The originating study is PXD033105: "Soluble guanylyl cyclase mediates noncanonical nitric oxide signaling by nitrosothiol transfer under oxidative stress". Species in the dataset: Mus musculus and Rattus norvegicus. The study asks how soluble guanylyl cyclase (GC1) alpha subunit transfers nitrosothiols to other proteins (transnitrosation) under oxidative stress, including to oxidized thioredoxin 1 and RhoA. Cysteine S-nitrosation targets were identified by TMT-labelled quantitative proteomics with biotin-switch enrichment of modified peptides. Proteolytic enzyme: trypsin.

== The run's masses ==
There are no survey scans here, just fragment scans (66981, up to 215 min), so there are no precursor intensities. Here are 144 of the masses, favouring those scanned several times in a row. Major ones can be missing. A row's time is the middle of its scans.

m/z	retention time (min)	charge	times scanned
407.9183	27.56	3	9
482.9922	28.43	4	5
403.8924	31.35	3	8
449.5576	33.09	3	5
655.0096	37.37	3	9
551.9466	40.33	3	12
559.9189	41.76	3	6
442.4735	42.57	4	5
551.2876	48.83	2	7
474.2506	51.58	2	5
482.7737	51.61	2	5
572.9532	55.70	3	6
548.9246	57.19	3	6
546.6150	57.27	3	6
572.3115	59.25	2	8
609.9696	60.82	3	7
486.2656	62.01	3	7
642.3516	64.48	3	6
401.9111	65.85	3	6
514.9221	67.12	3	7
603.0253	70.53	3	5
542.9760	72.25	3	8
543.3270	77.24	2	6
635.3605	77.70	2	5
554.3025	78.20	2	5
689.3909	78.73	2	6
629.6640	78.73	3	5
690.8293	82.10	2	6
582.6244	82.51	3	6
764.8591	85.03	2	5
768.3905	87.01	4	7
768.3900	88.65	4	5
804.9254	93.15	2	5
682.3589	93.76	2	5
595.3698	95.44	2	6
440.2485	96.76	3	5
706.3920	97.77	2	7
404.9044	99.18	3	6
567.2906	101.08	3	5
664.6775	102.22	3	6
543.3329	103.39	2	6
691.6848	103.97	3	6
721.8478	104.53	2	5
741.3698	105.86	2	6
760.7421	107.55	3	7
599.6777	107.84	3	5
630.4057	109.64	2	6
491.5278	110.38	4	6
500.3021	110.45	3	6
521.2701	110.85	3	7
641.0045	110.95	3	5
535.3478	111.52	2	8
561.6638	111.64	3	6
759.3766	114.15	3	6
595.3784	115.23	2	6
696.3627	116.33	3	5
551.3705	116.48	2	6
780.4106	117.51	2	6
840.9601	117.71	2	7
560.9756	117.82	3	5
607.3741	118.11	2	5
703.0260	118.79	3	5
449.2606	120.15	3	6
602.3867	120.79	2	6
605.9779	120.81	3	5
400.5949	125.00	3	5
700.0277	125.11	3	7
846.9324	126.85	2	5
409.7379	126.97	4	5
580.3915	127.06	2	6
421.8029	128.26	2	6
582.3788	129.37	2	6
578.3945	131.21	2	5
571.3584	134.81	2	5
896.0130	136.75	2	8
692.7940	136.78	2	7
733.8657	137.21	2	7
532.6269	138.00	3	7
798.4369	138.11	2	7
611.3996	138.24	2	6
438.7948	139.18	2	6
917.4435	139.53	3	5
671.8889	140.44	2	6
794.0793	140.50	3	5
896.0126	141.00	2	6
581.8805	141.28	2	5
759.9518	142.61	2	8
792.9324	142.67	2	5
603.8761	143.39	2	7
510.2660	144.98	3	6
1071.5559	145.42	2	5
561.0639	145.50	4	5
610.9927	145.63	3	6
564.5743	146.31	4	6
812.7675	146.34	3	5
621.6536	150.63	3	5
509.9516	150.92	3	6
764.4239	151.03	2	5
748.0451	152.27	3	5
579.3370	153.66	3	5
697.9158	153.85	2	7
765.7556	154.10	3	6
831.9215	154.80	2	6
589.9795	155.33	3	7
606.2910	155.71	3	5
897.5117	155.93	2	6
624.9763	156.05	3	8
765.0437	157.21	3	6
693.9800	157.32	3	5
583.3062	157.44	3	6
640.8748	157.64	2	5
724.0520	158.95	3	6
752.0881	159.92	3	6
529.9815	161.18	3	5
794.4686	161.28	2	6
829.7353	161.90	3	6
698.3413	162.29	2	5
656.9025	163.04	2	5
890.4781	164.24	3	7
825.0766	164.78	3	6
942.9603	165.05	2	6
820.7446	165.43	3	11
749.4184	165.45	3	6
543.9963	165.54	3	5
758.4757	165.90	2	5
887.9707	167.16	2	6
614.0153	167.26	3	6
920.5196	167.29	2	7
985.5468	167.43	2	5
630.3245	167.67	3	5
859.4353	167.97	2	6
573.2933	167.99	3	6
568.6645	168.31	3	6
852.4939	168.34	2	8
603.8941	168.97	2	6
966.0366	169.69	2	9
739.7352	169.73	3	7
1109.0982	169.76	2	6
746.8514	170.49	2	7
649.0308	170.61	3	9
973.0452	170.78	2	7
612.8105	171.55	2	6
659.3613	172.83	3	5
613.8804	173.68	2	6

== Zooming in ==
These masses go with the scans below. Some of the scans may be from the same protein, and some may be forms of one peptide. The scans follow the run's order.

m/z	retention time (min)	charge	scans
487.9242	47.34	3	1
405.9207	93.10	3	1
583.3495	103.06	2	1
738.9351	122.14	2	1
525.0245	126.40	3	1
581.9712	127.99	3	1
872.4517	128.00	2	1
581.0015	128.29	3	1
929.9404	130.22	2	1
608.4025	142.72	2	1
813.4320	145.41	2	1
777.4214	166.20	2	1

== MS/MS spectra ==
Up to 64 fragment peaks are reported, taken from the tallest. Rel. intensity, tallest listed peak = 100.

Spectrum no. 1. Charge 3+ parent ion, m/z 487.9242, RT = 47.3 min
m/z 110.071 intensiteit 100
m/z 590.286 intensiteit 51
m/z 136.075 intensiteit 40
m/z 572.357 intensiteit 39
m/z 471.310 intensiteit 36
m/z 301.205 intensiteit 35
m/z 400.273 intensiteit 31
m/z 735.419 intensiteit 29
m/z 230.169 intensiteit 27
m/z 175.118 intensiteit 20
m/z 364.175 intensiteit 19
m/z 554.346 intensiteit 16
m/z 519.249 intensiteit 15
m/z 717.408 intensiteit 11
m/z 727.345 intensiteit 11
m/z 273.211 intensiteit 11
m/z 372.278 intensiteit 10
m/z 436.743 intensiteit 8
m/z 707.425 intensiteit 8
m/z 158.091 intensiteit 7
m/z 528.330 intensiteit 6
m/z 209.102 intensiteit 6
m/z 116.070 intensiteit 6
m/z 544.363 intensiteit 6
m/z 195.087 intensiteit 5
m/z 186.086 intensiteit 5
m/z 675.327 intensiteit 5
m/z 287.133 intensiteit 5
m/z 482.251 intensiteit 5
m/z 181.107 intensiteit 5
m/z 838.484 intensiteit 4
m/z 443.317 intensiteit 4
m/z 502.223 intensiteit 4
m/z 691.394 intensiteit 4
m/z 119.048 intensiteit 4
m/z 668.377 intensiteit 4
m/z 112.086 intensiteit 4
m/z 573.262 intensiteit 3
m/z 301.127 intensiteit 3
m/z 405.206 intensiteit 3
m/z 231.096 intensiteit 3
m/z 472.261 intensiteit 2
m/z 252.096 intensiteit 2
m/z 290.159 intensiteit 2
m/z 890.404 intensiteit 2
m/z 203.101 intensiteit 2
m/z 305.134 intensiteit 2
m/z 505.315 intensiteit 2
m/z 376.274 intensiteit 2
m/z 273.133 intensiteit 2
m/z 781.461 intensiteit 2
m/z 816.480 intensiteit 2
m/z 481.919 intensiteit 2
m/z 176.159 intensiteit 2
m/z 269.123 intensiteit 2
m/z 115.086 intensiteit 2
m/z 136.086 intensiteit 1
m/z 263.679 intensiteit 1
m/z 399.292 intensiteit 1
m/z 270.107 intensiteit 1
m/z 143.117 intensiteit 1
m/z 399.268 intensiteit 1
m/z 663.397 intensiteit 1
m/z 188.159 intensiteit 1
Labelled peaks:
ion	m/z
y1	175.118
y3	405.206
y4	519.249
y5	590.286
y6	727.345
y6^2+	364.175
y7	890.404
b1	301.205
b2	400.273
b3	471.310
b4	572.357
b5	735.419
b6^2+	436.743
b7^2+	472.261
y1-NH3	158.091
y2-NH3	287.133
y4-NH3	502.223
y5-NH3	573.262
b4-H2O	554.346
b5-H2O	717.408
a1	273.211
a2	372.278
a3	443.317
a4	544.363
a5	707.425
parent-H2O^3+	481.919
parent-NH3^3+	482.251
int HA-CO	181.107
int AN	186.086
int TE-CO	203.101
int HA	209.102
int TE	231.096
int YH-CO	273.133
int YH	301.127
H immonium	110.071
R-NH3 immonium	112.086
Y immonium	136.075
intact tag	230.169
Suggested sequence: [+229.1629]-AVATYHANTER [confident]

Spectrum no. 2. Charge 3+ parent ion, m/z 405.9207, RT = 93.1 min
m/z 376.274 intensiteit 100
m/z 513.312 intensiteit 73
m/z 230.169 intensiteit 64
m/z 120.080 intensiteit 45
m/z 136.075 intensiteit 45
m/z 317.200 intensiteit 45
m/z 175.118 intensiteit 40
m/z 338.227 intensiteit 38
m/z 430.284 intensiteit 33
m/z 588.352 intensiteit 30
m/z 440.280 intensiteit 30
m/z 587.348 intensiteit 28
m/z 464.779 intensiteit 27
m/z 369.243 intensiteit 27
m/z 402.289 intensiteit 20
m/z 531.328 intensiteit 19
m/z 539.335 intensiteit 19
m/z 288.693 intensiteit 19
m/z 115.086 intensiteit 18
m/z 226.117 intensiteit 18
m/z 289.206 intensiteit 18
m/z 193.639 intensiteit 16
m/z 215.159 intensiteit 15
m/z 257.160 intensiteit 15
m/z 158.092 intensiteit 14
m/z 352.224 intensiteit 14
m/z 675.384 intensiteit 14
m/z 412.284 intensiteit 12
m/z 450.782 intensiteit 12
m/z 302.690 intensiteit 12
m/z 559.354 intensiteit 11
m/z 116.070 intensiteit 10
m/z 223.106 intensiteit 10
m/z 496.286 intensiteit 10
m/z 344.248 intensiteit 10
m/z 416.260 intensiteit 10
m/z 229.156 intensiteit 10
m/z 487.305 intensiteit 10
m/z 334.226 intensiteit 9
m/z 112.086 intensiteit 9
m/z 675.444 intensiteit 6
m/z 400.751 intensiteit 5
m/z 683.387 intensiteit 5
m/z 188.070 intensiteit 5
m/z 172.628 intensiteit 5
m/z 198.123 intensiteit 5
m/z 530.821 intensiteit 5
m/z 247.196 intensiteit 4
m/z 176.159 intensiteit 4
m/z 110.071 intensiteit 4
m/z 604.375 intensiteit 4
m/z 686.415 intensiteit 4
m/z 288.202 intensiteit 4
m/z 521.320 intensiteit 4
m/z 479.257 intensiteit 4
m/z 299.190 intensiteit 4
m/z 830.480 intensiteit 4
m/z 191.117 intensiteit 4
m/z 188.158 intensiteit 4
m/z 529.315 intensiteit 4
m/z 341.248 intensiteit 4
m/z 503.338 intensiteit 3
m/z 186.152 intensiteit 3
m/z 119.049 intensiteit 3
Labelled peaks:
ion	m/z
y1	175.118
y2	288.202
y3	416.260
y4	513.312
y4^2+	257.160
y7	830.480
b1^2+	193.639
b2^2+	229.156
b3	604.375
b3^2+	302.690
b4^2+	352.224
b5^2+	400.751
b6^2+	464.779
b7^2+	521.320
y1-NH3	158.092
y4-NH3	496.286
b2-NH3	440.280
b3-NH3	587.348
b4-NH3	686.415
R-NH3 immonium	112.086
F immonium	120.080
intact tag	230.169
Suggested sequence: [+229.1629]-RAFVPQLR [confident]

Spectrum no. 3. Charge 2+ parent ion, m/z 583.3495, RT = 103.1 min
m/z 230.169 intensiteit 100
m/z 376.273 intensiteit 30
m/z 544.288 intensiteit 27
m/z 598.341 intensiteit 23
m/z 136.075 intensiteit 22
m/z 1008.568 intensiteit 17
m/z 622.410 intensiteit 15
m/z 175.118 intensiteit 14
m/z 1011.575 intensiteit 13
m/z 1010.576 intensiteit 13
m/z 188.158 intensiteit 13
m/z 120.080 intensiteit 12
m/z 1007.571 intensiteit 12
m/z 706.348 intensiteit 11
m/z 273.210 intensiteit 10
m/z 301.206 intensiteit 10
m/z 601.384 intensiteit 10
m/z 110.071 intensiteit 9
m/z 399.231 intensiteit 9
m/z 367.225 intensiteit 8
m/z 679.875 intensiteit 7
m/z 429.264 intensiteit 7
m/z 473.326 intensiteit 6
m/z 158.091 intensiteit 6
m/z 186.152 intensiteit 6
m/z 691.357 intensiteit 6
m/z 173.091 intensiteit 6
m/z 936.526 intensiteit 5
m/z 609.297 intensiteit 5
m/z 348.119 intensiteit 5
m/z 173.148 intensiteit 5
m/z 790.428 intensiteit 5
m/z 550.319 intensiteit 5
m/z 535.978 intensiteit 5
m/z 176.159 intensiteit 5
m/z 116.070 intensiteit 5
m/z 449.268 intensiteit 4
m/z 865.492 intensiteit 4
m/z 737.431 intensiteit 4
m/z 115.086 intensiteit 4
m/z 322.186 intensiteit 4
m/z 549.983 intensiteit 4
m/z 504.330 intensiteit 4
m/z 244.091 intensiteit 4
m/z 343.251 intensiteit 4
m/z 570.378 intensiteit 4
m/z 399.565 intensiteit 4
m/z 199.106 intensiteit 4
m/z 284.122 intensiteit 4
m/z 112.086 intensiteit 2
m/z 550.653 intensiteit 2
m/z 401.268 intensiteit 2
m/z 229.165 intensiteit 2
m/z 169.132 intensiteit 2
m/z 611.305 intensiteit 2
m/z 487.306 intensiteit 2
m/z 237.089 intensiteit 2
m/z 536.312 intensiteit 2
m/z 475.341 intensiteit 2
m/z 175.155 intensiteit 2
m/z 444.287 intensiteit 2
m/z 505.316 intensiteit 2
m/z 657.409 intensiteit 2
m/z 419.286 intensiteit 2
Labelled peaks: no ion series assigned
Suggested sequence: not identified

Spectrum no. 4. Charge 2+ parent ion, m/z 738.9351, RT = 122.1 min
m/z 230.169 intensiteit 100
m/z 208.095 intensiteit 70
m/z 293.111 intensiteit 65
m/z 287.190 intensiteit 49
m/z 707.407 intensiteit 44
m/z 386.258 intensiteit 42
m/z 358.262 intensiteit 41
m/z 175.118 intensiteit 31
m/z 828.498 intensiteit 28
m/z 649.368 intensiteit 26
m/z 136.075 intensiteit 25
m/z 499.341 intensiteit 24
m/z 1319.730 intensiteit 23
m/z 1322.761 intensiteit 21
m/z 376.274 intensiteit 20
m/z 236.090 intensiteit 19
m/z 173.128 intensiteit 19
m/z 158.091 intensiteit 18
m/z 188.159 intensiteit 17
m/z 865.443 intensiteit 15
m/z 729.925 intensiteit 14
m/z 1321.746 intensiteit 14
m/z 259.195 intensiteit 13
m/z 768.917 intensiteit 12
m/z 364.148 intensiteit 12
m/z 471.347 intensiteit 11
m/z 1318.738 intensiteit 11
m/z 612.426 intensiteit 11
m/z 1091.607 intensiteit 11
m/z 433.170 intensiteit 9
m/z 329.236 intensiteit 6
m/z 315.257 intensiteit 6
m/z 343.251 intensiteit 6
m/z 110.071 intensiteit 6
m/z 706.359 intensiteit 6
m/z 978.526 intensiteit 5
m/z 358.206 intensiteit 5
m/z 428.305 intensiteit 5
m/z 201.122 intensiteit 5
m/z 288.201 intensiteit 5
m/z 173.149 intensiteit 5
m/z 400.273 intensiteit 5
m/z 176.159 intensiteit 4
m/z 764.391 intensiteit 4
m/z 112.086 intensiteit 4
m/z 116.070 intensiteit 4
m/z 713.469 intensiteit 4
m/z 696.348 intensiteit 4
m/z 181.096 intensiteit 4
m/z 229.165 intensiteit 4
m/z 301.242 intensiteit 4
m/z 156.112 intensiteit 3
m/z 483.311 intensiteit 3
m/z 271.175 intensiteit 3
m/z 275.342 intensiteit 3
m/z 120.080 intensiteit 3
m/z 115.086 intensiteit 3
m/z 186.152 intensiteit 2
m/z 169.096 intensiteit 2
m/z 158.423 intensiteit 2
Labelled peaks:
ion	m/z
y1	376.274
y4	649.368
y5	764.391
y6	865.443
y7	978.526
y8	1091.607
b1	287.190
b2	386.258
b3	499.341
b4	612.426
b5	713.469
b6	828.498
a1	259.195
a2	358.262
a3	471.347
parent-H2O^2+	729.925
intact tag	230.169
Suggested sequence: [+229.1629]-GVLLTDGSEK[+229.1629] [confident]

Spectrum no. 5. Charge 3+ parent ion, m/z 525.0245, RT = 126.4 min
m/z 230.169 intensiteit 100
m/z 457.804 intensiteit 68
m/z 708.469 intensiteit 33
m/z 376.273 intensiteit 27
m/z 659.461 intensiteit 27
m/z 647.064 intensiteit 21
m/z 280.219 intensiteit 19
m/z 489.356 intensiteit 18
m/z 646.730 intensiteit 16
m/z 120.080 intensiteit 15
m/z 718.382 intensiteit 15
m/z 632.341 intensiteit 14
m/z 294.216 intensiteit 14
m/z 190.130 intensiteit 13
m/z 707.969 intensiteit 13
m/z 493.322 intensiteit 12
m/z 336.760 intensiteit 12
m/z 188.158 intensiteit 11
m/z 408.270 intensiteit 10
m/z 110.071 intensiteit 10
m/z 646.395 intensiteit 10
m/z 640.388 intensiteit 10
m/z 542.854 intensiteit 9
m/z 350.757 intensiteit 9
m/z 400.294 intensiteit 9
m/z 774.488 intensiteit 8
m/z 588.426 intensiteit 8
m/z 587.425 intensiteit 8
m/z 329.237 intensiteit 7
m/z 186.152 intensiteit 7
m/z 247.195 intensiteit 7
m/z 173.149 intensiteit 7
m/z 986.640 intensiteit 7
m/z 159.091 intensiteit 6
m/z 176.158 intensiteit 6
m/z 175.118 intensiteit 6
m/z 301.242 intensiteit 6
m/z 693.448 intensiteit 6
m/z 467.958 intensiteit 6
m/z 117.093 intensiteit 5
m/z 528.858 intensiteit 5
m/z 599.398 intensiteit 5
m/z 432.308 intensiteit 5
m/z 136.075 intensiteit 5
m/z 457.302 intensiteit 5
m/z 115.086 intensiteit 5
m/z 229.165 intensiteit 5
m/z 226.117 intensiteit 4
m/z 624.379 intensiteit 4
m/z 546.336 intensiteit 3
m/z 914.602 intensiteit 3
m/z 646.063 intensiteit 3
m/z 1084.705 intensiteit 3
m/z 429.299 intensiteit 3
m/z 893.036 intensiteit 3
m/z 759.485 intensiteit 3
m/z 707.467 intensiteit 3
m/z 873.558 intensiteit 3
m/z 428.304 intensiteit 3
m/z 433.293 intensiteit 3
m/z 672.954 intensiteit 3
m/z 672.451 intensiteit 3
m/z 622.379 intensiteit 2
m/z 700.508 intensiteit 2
Labelled peaks:
ion	m/z
y1	376.273
y2	489.356
y3	588.426
y4	659.461
y5	774.488
y6	873.558
y7	986.640
b1	587.425
b1^2+	294.216
b2	700.508
b2^2+	350.757
b3^2+	400.294
b4	914.602
b4^2+	457.804
b5^2+	493.322
b6	1084.705
b6^2+	542.854
b7^2+	599.398
intact tag	230.169
Suggested sequence: [+229.1629]-K[+229.1629]IVDAVIK[+229.1629] [confident]

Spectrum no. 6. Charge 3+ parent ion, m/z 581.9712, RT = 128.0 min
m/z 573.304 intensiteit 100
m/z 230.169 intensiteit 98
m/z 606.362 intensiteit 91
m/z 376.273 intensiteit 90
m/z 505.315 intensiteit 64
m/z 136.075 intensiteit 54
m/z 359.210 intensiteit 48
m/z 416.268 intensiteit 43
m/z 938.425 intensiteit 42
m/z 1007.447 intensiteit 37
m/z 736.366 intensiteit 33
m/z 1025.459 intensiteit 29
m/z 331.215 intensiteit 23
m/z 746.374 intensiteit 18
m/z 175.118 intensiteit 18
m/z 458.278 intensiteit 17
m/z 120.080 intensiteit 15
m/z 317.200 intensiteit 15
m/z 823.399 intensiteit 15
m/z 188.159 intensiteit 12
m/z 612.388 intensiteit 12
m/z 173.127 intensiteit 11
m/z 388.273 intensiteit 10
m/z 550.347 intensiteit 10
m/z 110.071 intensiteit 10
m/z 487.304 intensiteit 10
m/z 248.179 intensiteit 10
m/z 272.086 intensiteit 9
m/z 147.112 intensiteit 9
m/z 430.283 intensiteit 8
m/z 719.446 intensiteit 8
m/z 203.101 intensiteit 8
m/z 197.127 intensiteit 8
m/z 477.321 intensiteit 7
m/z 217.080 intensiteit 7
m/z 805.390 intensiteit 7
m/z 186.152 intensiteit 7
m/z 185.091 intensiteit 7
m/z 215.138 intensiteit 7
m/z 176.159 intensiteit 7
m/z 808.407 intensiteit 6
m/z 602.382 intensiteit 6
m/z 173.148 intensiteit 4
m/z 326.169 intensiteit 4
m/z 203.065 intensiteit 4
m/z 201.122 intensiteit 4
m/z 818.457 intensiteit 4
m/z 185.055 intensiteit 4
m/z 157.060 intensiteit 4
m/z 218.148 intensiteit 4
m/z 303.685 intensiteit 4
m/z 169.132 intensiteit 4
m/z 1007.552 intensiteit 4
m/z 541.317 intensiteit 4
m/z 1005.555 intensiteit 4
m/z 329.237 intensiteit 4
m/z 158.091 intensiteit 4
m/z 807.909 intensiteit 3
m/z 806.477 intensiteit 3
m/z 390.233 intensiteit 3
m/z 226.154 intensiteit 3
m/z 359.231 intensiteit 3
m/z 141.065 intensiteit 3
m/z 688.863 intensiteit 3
Labelled peaks:
ion	m/z
y1	376.273
y2	505.315
y3	606.362
y3^2+	303.685
y4	719.446
y5	806.477
b1	359.210
b2	458.278
b3	573.304
b4	736.366
b5	823.399
b6	938.425
b7	1025.459
y2-H2O	487.304
b5-H2O	805.390
b7-H2O	1007.447
a1	331.215
a2	430.283
int SL-CO	173.127
int SD-H2O	185.055
int LT-H2O	197.127
int SL	201.122
int SD	203.065
int LT	215.138
Y immonium	136.075
intact tag	230.169
Suggested sequence: [+229.1629]-EVDYSDSLTEK[+229.1629] [confident]

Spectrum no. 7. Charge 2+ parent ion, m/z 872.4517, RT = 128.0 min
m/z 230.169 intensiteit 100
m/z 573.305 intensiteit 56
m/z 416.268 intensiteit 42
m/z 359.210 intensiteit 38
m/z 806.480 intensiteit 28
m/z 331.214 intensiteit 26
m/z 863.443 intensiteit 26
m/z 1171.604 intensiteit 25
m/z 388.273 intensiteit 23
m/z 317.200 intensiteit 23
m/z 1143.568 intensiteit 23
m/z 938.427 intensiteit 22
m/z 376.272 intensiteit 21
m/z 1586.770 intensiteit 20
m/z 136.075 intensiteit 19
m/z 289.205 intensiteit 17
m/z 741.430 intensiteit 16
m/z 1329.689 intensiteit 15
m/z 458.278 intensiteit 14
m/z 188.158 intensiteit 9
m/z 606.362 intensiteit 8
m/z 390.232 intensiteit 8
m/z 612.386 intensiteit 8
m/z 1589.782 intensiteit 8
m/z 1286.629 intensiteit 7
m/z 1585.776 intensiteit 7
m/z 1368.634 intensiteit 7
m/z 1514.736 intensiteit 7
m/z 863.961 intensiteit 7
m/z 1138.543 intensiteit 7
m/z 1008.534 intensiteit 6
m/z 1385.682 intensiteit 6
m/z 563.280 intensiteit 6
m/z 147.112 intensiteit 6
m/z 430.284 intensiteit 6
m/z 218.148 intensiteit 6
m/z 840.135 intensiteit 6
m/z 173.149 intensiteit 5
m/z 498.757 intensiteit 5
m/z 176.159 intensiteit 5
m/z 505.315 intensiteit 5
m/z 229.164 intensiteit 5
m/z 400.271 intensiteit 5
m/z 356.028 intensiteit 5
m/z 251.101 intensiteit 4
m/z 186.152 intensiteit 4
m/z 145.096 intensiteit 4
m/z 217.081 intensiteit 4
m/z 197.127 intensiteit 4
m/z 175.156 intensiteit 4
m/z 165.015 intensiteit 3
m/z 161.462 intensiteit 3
The same neutral mass as scan 6, at another charge and at about the same time. The peaks in common include scan 6's b1, b2, b3, b6, y1, y2, y3 and y5.
Labelled peaks:
ion	m/z
y1	376.272
y2	505.315
y3	606.362
y5	806.480
y7	1008.534
y8	1171.604
y9	1286.629
y10	1385.682
b1	359.210
b2	458.278
b3	573.305
b6	938.427
b8	1138.543
b10	1368.634
a1	331.214
a2	430.284
parent-H2O^2+	863.443
int YS	251.101
Y immonium	136.075
intact tag	230.169
Suggested sequence: [+229.1629]-EVDYSDSLTEK[+229.1629] [confident]

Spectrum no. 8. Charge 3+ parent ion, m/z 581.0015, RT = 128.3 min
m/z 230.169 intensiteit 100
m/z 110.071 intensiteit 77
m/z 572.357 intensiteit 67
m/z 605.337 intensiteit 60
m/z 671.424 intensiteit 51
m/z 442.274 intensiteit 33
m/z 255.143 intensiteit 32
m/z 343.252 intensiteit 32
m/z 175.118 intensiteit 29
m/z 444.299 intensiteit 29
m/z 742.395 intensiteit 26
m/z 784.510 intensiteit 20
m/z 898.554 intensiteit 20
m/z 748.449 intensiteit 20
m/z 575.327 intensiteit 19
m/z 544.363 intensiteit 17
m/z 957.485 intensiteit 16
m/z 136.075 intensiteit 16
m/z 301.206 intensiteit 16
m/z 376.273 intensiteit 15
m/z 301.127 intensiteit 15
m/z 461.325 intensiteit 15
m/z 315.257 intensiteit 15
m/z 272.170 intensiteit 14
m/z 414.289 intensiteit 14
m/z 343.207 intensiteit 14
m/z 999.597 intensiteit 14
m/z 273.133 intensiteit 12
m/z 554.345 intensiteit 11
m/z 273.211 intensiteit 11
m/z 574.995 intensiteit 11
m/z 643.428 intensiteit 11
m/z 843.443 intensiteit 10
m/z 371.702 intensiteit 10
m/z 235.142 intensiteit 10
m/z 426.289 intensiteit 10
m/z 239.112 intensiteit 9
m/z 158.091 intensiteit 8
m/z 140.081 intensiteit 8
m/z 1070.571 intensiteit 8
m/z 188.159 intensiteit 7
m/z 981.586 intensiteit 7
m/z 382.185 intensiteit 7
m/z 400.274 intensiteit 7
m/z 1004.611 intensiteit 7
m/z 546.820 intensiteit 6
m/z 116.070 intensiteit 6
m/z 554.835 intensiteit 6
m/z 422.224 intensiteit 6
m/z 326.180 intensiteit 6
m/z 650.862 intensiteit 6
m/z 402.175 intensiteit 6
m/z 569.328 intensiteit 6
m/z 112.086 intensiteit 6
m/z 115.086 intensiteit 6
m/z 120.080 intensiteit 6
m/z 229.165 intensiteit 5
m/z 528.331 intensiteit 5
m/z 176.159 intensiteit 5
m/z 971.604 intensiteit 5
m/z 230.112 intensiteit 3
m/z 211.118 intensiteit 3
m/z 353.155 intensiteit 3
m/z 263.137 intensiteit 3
Labelled peaks:
ion	m/z
y1	175.118
y2	272.170
y3	343.207
y4	442.274
y5	605.337
y6	742.395
y6^2+	371.702
y7	843.443
y7^2+	422.224
y8	957.485
y9	1070.571
b1	343.252
b2	444.299
b3	572.357
b4	671.424
b5	784.510
b6	898.554
b7	999.597
y1-NH3	158.091
y2-NH3	255.143
y3-NH3	326.180
b2-H2O	426.289
b3-H2O	554.345
b7-H2O	981.586
a1	315.257
a3	544.363
a4	643.428
a7	971.604
parent-H2O^3+	574.995
parent-NH3^3+	575.327
int TH-CO	211.118
int TQ	230.112
int YV-CO	235.142
int TH	239.112
int YV	263.137
int HY-CO	273.133
int HY	301.127
int NTH	353.155
int THY	402.175
H immonium	110.071
R-NH3 immonium	112.086
Y immonium	136.075
intact tag	230.169
Suggested sequence: [+229.1629]-LTQVLNTHYVAPR [confident]

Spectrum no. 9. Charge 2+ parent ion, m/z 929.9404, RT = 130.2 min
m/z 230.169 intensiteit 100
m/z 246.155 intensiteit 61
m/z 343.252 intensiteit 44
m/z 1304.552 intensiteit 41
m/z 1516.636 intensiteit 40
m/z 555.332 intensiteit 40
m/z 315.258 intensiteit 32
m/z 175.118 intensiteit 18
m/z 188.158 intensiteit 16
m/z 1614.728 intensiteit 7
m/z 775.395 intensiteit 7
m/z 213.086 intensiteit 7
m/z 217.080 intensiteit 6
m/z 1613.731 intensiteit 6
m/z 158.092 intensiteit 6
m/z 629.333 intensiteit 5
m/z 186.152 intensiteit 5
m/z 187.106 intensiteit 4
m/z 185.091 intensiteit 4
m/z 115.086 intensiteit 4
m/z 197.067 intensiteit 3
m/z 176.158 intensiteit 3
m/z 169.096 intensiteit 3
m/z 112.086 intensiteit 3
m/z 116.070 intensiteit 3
Labelled peaks:
ion	m/z
y1	175.118
y2	246.155
y7	775.395
y12	1304.552
y14	1516.636
b1	343.252
b3	555.332
b13	1613.731
y1-NH3	158.092
a1	315.258
int VS-H2O	169.096
int PD-CO	185.091
int VS	187.106
int PD	213.086
int SE	217.080
R-NH3 immonium	112.086
intact tag	230.169
b13 isotope	1614.728
Suggested sequence: [+229.1629]-IPDPDSDDVSEVDAR [fairly confident]

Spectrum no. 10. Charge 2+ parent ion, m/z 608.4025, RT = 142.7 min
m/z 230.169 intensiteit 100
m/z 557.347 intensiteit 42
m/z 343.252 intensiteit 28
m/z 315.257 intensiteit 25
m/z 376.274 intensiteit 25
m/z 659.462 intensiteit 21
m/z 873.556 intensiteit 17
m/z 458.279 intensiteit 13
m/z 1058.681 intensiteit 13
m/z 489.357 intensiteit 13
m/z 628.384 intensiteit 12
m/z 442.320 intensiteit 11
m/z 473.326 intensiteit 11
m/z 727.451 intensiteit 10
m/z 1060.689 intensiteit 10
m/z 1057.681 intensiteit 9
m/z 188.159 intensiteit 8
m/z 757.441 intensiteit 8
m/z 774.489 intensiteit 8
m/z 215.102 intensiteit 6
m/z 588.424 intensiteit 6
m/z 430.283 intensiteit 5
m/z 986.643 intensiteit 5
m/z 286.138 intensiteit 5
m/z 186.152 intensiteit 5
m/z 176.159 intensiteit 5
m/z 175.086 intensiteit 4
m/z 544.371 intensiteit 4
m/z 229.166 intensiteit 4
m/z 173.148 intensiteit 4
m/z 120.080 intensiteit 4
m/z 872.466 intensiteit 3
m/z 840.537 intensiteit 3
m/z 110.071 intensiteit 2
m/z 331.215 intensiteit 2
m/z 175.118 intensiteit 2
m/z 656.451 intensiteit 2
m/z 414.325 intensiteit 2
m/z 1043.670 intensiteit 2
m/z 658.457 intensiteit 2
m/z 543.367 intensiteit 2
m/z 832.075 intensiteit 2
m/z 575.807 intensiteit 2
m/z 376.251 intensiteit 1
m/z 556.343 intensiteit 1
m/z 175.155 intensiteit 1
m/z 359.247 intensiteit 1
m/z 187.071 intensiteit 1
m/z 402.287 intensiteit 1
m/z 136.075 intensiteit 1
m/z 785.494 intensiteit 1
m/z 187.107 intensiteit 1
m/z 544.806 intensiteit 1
Relative to scan 5, the neutral mass is about 357.26 Da lighter. Recurring here: that scan's y1, y2, y3, y4, y5 and y6. Moved by the same mass: that scan's b2 to 343.252 (b1 here), b4 to 557.347 (b3 here), b6 to 727.451 (b5 here).
Labelled peaks:
ion	m/z
y1	376.274
y2	489.357
y3	588.424
y4	659.462
y5	774.489
y6	873.556
b1	343.252
b2	442.320
b3	557.347
b4	628.384
b5	727.451
b6	840.537
y1-NH3	359.247
a1	315.257
a2	414.325
int DA	187.071
int VD-CO	187.107
int VD	215.102
int VDA	286.138
intact tag	230.169
Suggested sequence: [+229.1629]-IVDAVIK[+229.1629] [confident]

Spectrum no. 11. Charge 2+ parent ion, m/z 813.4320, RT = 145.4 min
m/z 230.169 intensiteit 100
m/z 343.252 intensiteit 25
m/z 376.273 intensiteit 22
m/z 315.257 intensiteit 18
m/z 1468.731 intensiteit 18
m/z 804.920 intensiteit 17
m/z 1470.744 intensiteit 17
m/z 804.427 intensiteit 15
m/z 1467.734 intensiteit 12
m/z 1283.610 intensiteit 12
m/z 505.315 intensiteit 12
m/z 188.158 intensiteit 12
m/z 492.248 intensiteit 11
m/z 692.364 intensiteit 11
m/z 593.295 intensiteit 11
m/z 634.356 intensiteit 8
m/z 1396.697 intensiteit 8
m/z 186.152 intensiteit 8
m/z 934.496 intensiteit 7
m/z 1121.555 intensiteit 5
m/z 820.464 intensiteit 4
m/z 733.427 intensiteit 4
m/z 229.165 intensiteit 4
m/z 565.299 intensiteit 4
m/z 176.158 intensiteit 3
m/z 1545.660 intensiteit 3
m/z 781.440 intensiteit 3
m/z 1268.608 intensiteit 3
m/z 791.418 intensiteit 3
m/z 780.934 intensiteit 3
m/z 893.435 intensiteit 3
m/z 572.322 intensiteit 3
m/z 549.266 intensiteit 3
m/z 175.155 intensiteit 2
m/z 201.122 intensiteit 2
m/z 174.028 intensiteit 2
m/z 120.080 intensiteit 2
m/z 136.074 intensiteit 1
Labelled peaks:
ion	m/z
y1	376.273
y2	505.315
y3	634.356
y4	733.427
y5	820.464
y6	934.496
y9	1283.610
b1	343.252
b2	492.248
b3	593.295
b4	692.364
b6	893.435
b8	1121.555
a1	315.257
a3	565.299
parent-H2O^2+	804.427
parent-NH3^2+	804.920
int TV	201.122
intact tag	230.169
Suggested sequence: [+229.1629]-LC[+45.9877]TVNSVEEK[+229.1629] [confident]

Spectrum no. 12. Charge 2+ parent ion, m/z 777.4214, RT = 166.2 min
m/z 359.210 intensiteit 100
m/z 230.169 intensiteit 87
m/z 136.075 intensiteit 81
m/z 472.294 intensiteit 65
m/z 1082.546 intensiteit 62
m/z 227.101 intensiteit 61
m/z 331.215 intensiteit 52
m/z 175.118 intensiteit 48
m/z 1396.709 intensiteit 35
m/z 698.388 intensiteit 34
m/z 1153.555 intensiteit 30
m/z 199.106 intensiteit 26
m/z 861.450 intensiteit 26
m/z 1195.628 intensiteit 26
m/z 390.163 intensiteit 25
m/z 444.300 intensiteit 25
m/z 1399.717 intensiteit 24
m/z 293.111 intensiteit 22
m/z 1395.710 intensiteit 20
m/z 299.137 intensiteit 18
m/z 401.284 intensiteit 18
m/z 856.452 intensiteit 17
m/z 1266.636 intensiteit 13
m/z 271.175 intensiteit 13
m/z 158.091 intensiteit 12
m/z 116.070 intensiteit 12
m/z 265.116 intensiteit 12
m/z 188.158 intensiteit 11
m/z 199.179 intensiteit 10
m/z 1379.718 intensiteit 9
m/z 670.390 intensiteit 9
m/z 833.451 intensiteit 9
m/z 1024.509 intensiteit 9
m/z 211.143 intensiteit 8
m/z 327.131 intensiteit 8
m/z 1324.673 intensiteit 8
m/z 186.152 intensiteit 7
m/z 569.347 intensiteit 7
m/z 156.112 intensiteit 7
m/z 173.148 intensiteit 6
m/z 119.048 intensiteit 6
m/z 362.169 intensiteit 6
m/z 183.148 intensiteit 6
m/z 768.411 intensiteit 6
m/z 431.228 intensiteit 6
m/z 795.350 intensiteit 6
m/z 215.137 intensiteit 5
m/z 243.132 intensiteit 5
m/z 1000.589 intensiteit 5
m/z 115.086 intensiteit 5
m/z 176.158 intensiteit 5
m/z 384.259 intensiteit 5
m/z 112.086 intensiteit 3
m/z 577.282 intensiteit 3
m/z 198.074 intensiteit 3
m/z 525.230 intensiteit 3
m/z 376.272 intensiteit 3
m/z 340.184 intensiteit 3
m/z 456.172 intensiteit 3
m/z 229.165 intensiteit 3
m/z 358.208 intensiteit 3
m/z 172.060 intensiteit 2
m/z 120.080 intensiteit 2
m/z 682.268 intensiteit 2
Labelled peaks:
ion	m/z
y1	175.118
y3	401.284
y6	856.452
y8	1082.546
y9	1195.628
b1	359.210
b2	472.294
b3	569.347
b4	698.388
b5	861.450
b6	1024.509
b7	1153.555
b8	1266.636
b9	1379.718
y1-NH3	158.091
y2-NH3	271.175
y3-NH3	384.259
a1	331.215
a2	444.300
a4	670.390
a5	833.451
parent-H2O^2+	768.411
int LP-CO	183.148
int PE-CO	199.106
int LP	211.143
int EL-CO	215.137
int PE	227.101
int EL	243.132
int EY-CO	265.116
int EY	293.111
int YY-CO	299.137
int YY	327.131
int LPE	340.184
int PEY	390.163
int EYY	456.172
int PEYYE	682.268
int PEYYEL	795.350
R-NH3 immonium	112.086
Y immonium	136.075
intact tag	230.169
Suggested sequence: [+229.1629]-ELPEYYELIR [confident]

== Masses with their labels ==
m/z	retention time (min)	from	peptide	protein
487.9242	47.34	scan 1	[+229.1629]-AVATYHANTER	Smarca4
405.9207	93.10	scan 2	[+229.1629]-RAFVPQLR	Smarca4
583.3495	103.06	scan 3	unlabelled	-
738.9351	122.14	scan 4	[+229.1629]-GVLLTDGSEK[+229.1629]	Smarca4
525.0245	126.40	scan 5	[+229.1629]-K[+229.1629]IVDAVIK[+229.1629]	Smarca4
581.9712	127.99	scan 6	[+229.1629]-EVDYSDSLTEK[+229.1629]	Smarca4
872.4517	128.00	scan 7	[+229.1629]-EVDYSDSLTEK[+229.1629]	Smarca4
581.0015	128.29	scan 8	[+229.1629]-LTQVLNTHYVAPR	Smarca4 (or a close relative)
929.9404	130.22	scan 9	[+229.1629]-IPDPDSDDVSEVDAR	Smarca4
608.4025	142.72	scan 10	[+229.1629]-IVDAVIK[+229.1629]	Smarca4
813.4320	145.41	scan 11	[+229.1629]-LC[+45.9877]TVNSVEEK[+229.1629]	Smarca4 (or a close relative)
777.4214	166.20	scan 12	[+229.1629]-ELPEYYELIR	Smarca4

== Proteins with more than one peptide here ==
- Scans 1, 2, 4, 5, 6, 7, 8, 9, 10, 11 and 12: 10 peptides of SWI/SNF-related matrix-associated actin-dependent regulator of chromatin subfamily A member 4 (Smarca4, Q8K1P7, Rattus norvegicus). These scans cover residues 503-513, 690-704, 842-849, 893-905, 1015-1024, 1204-1213, 1343-1353, 1431-1438 and 1459-1468 of its 1613 residues. 2 of the peptides could also come from a close relative.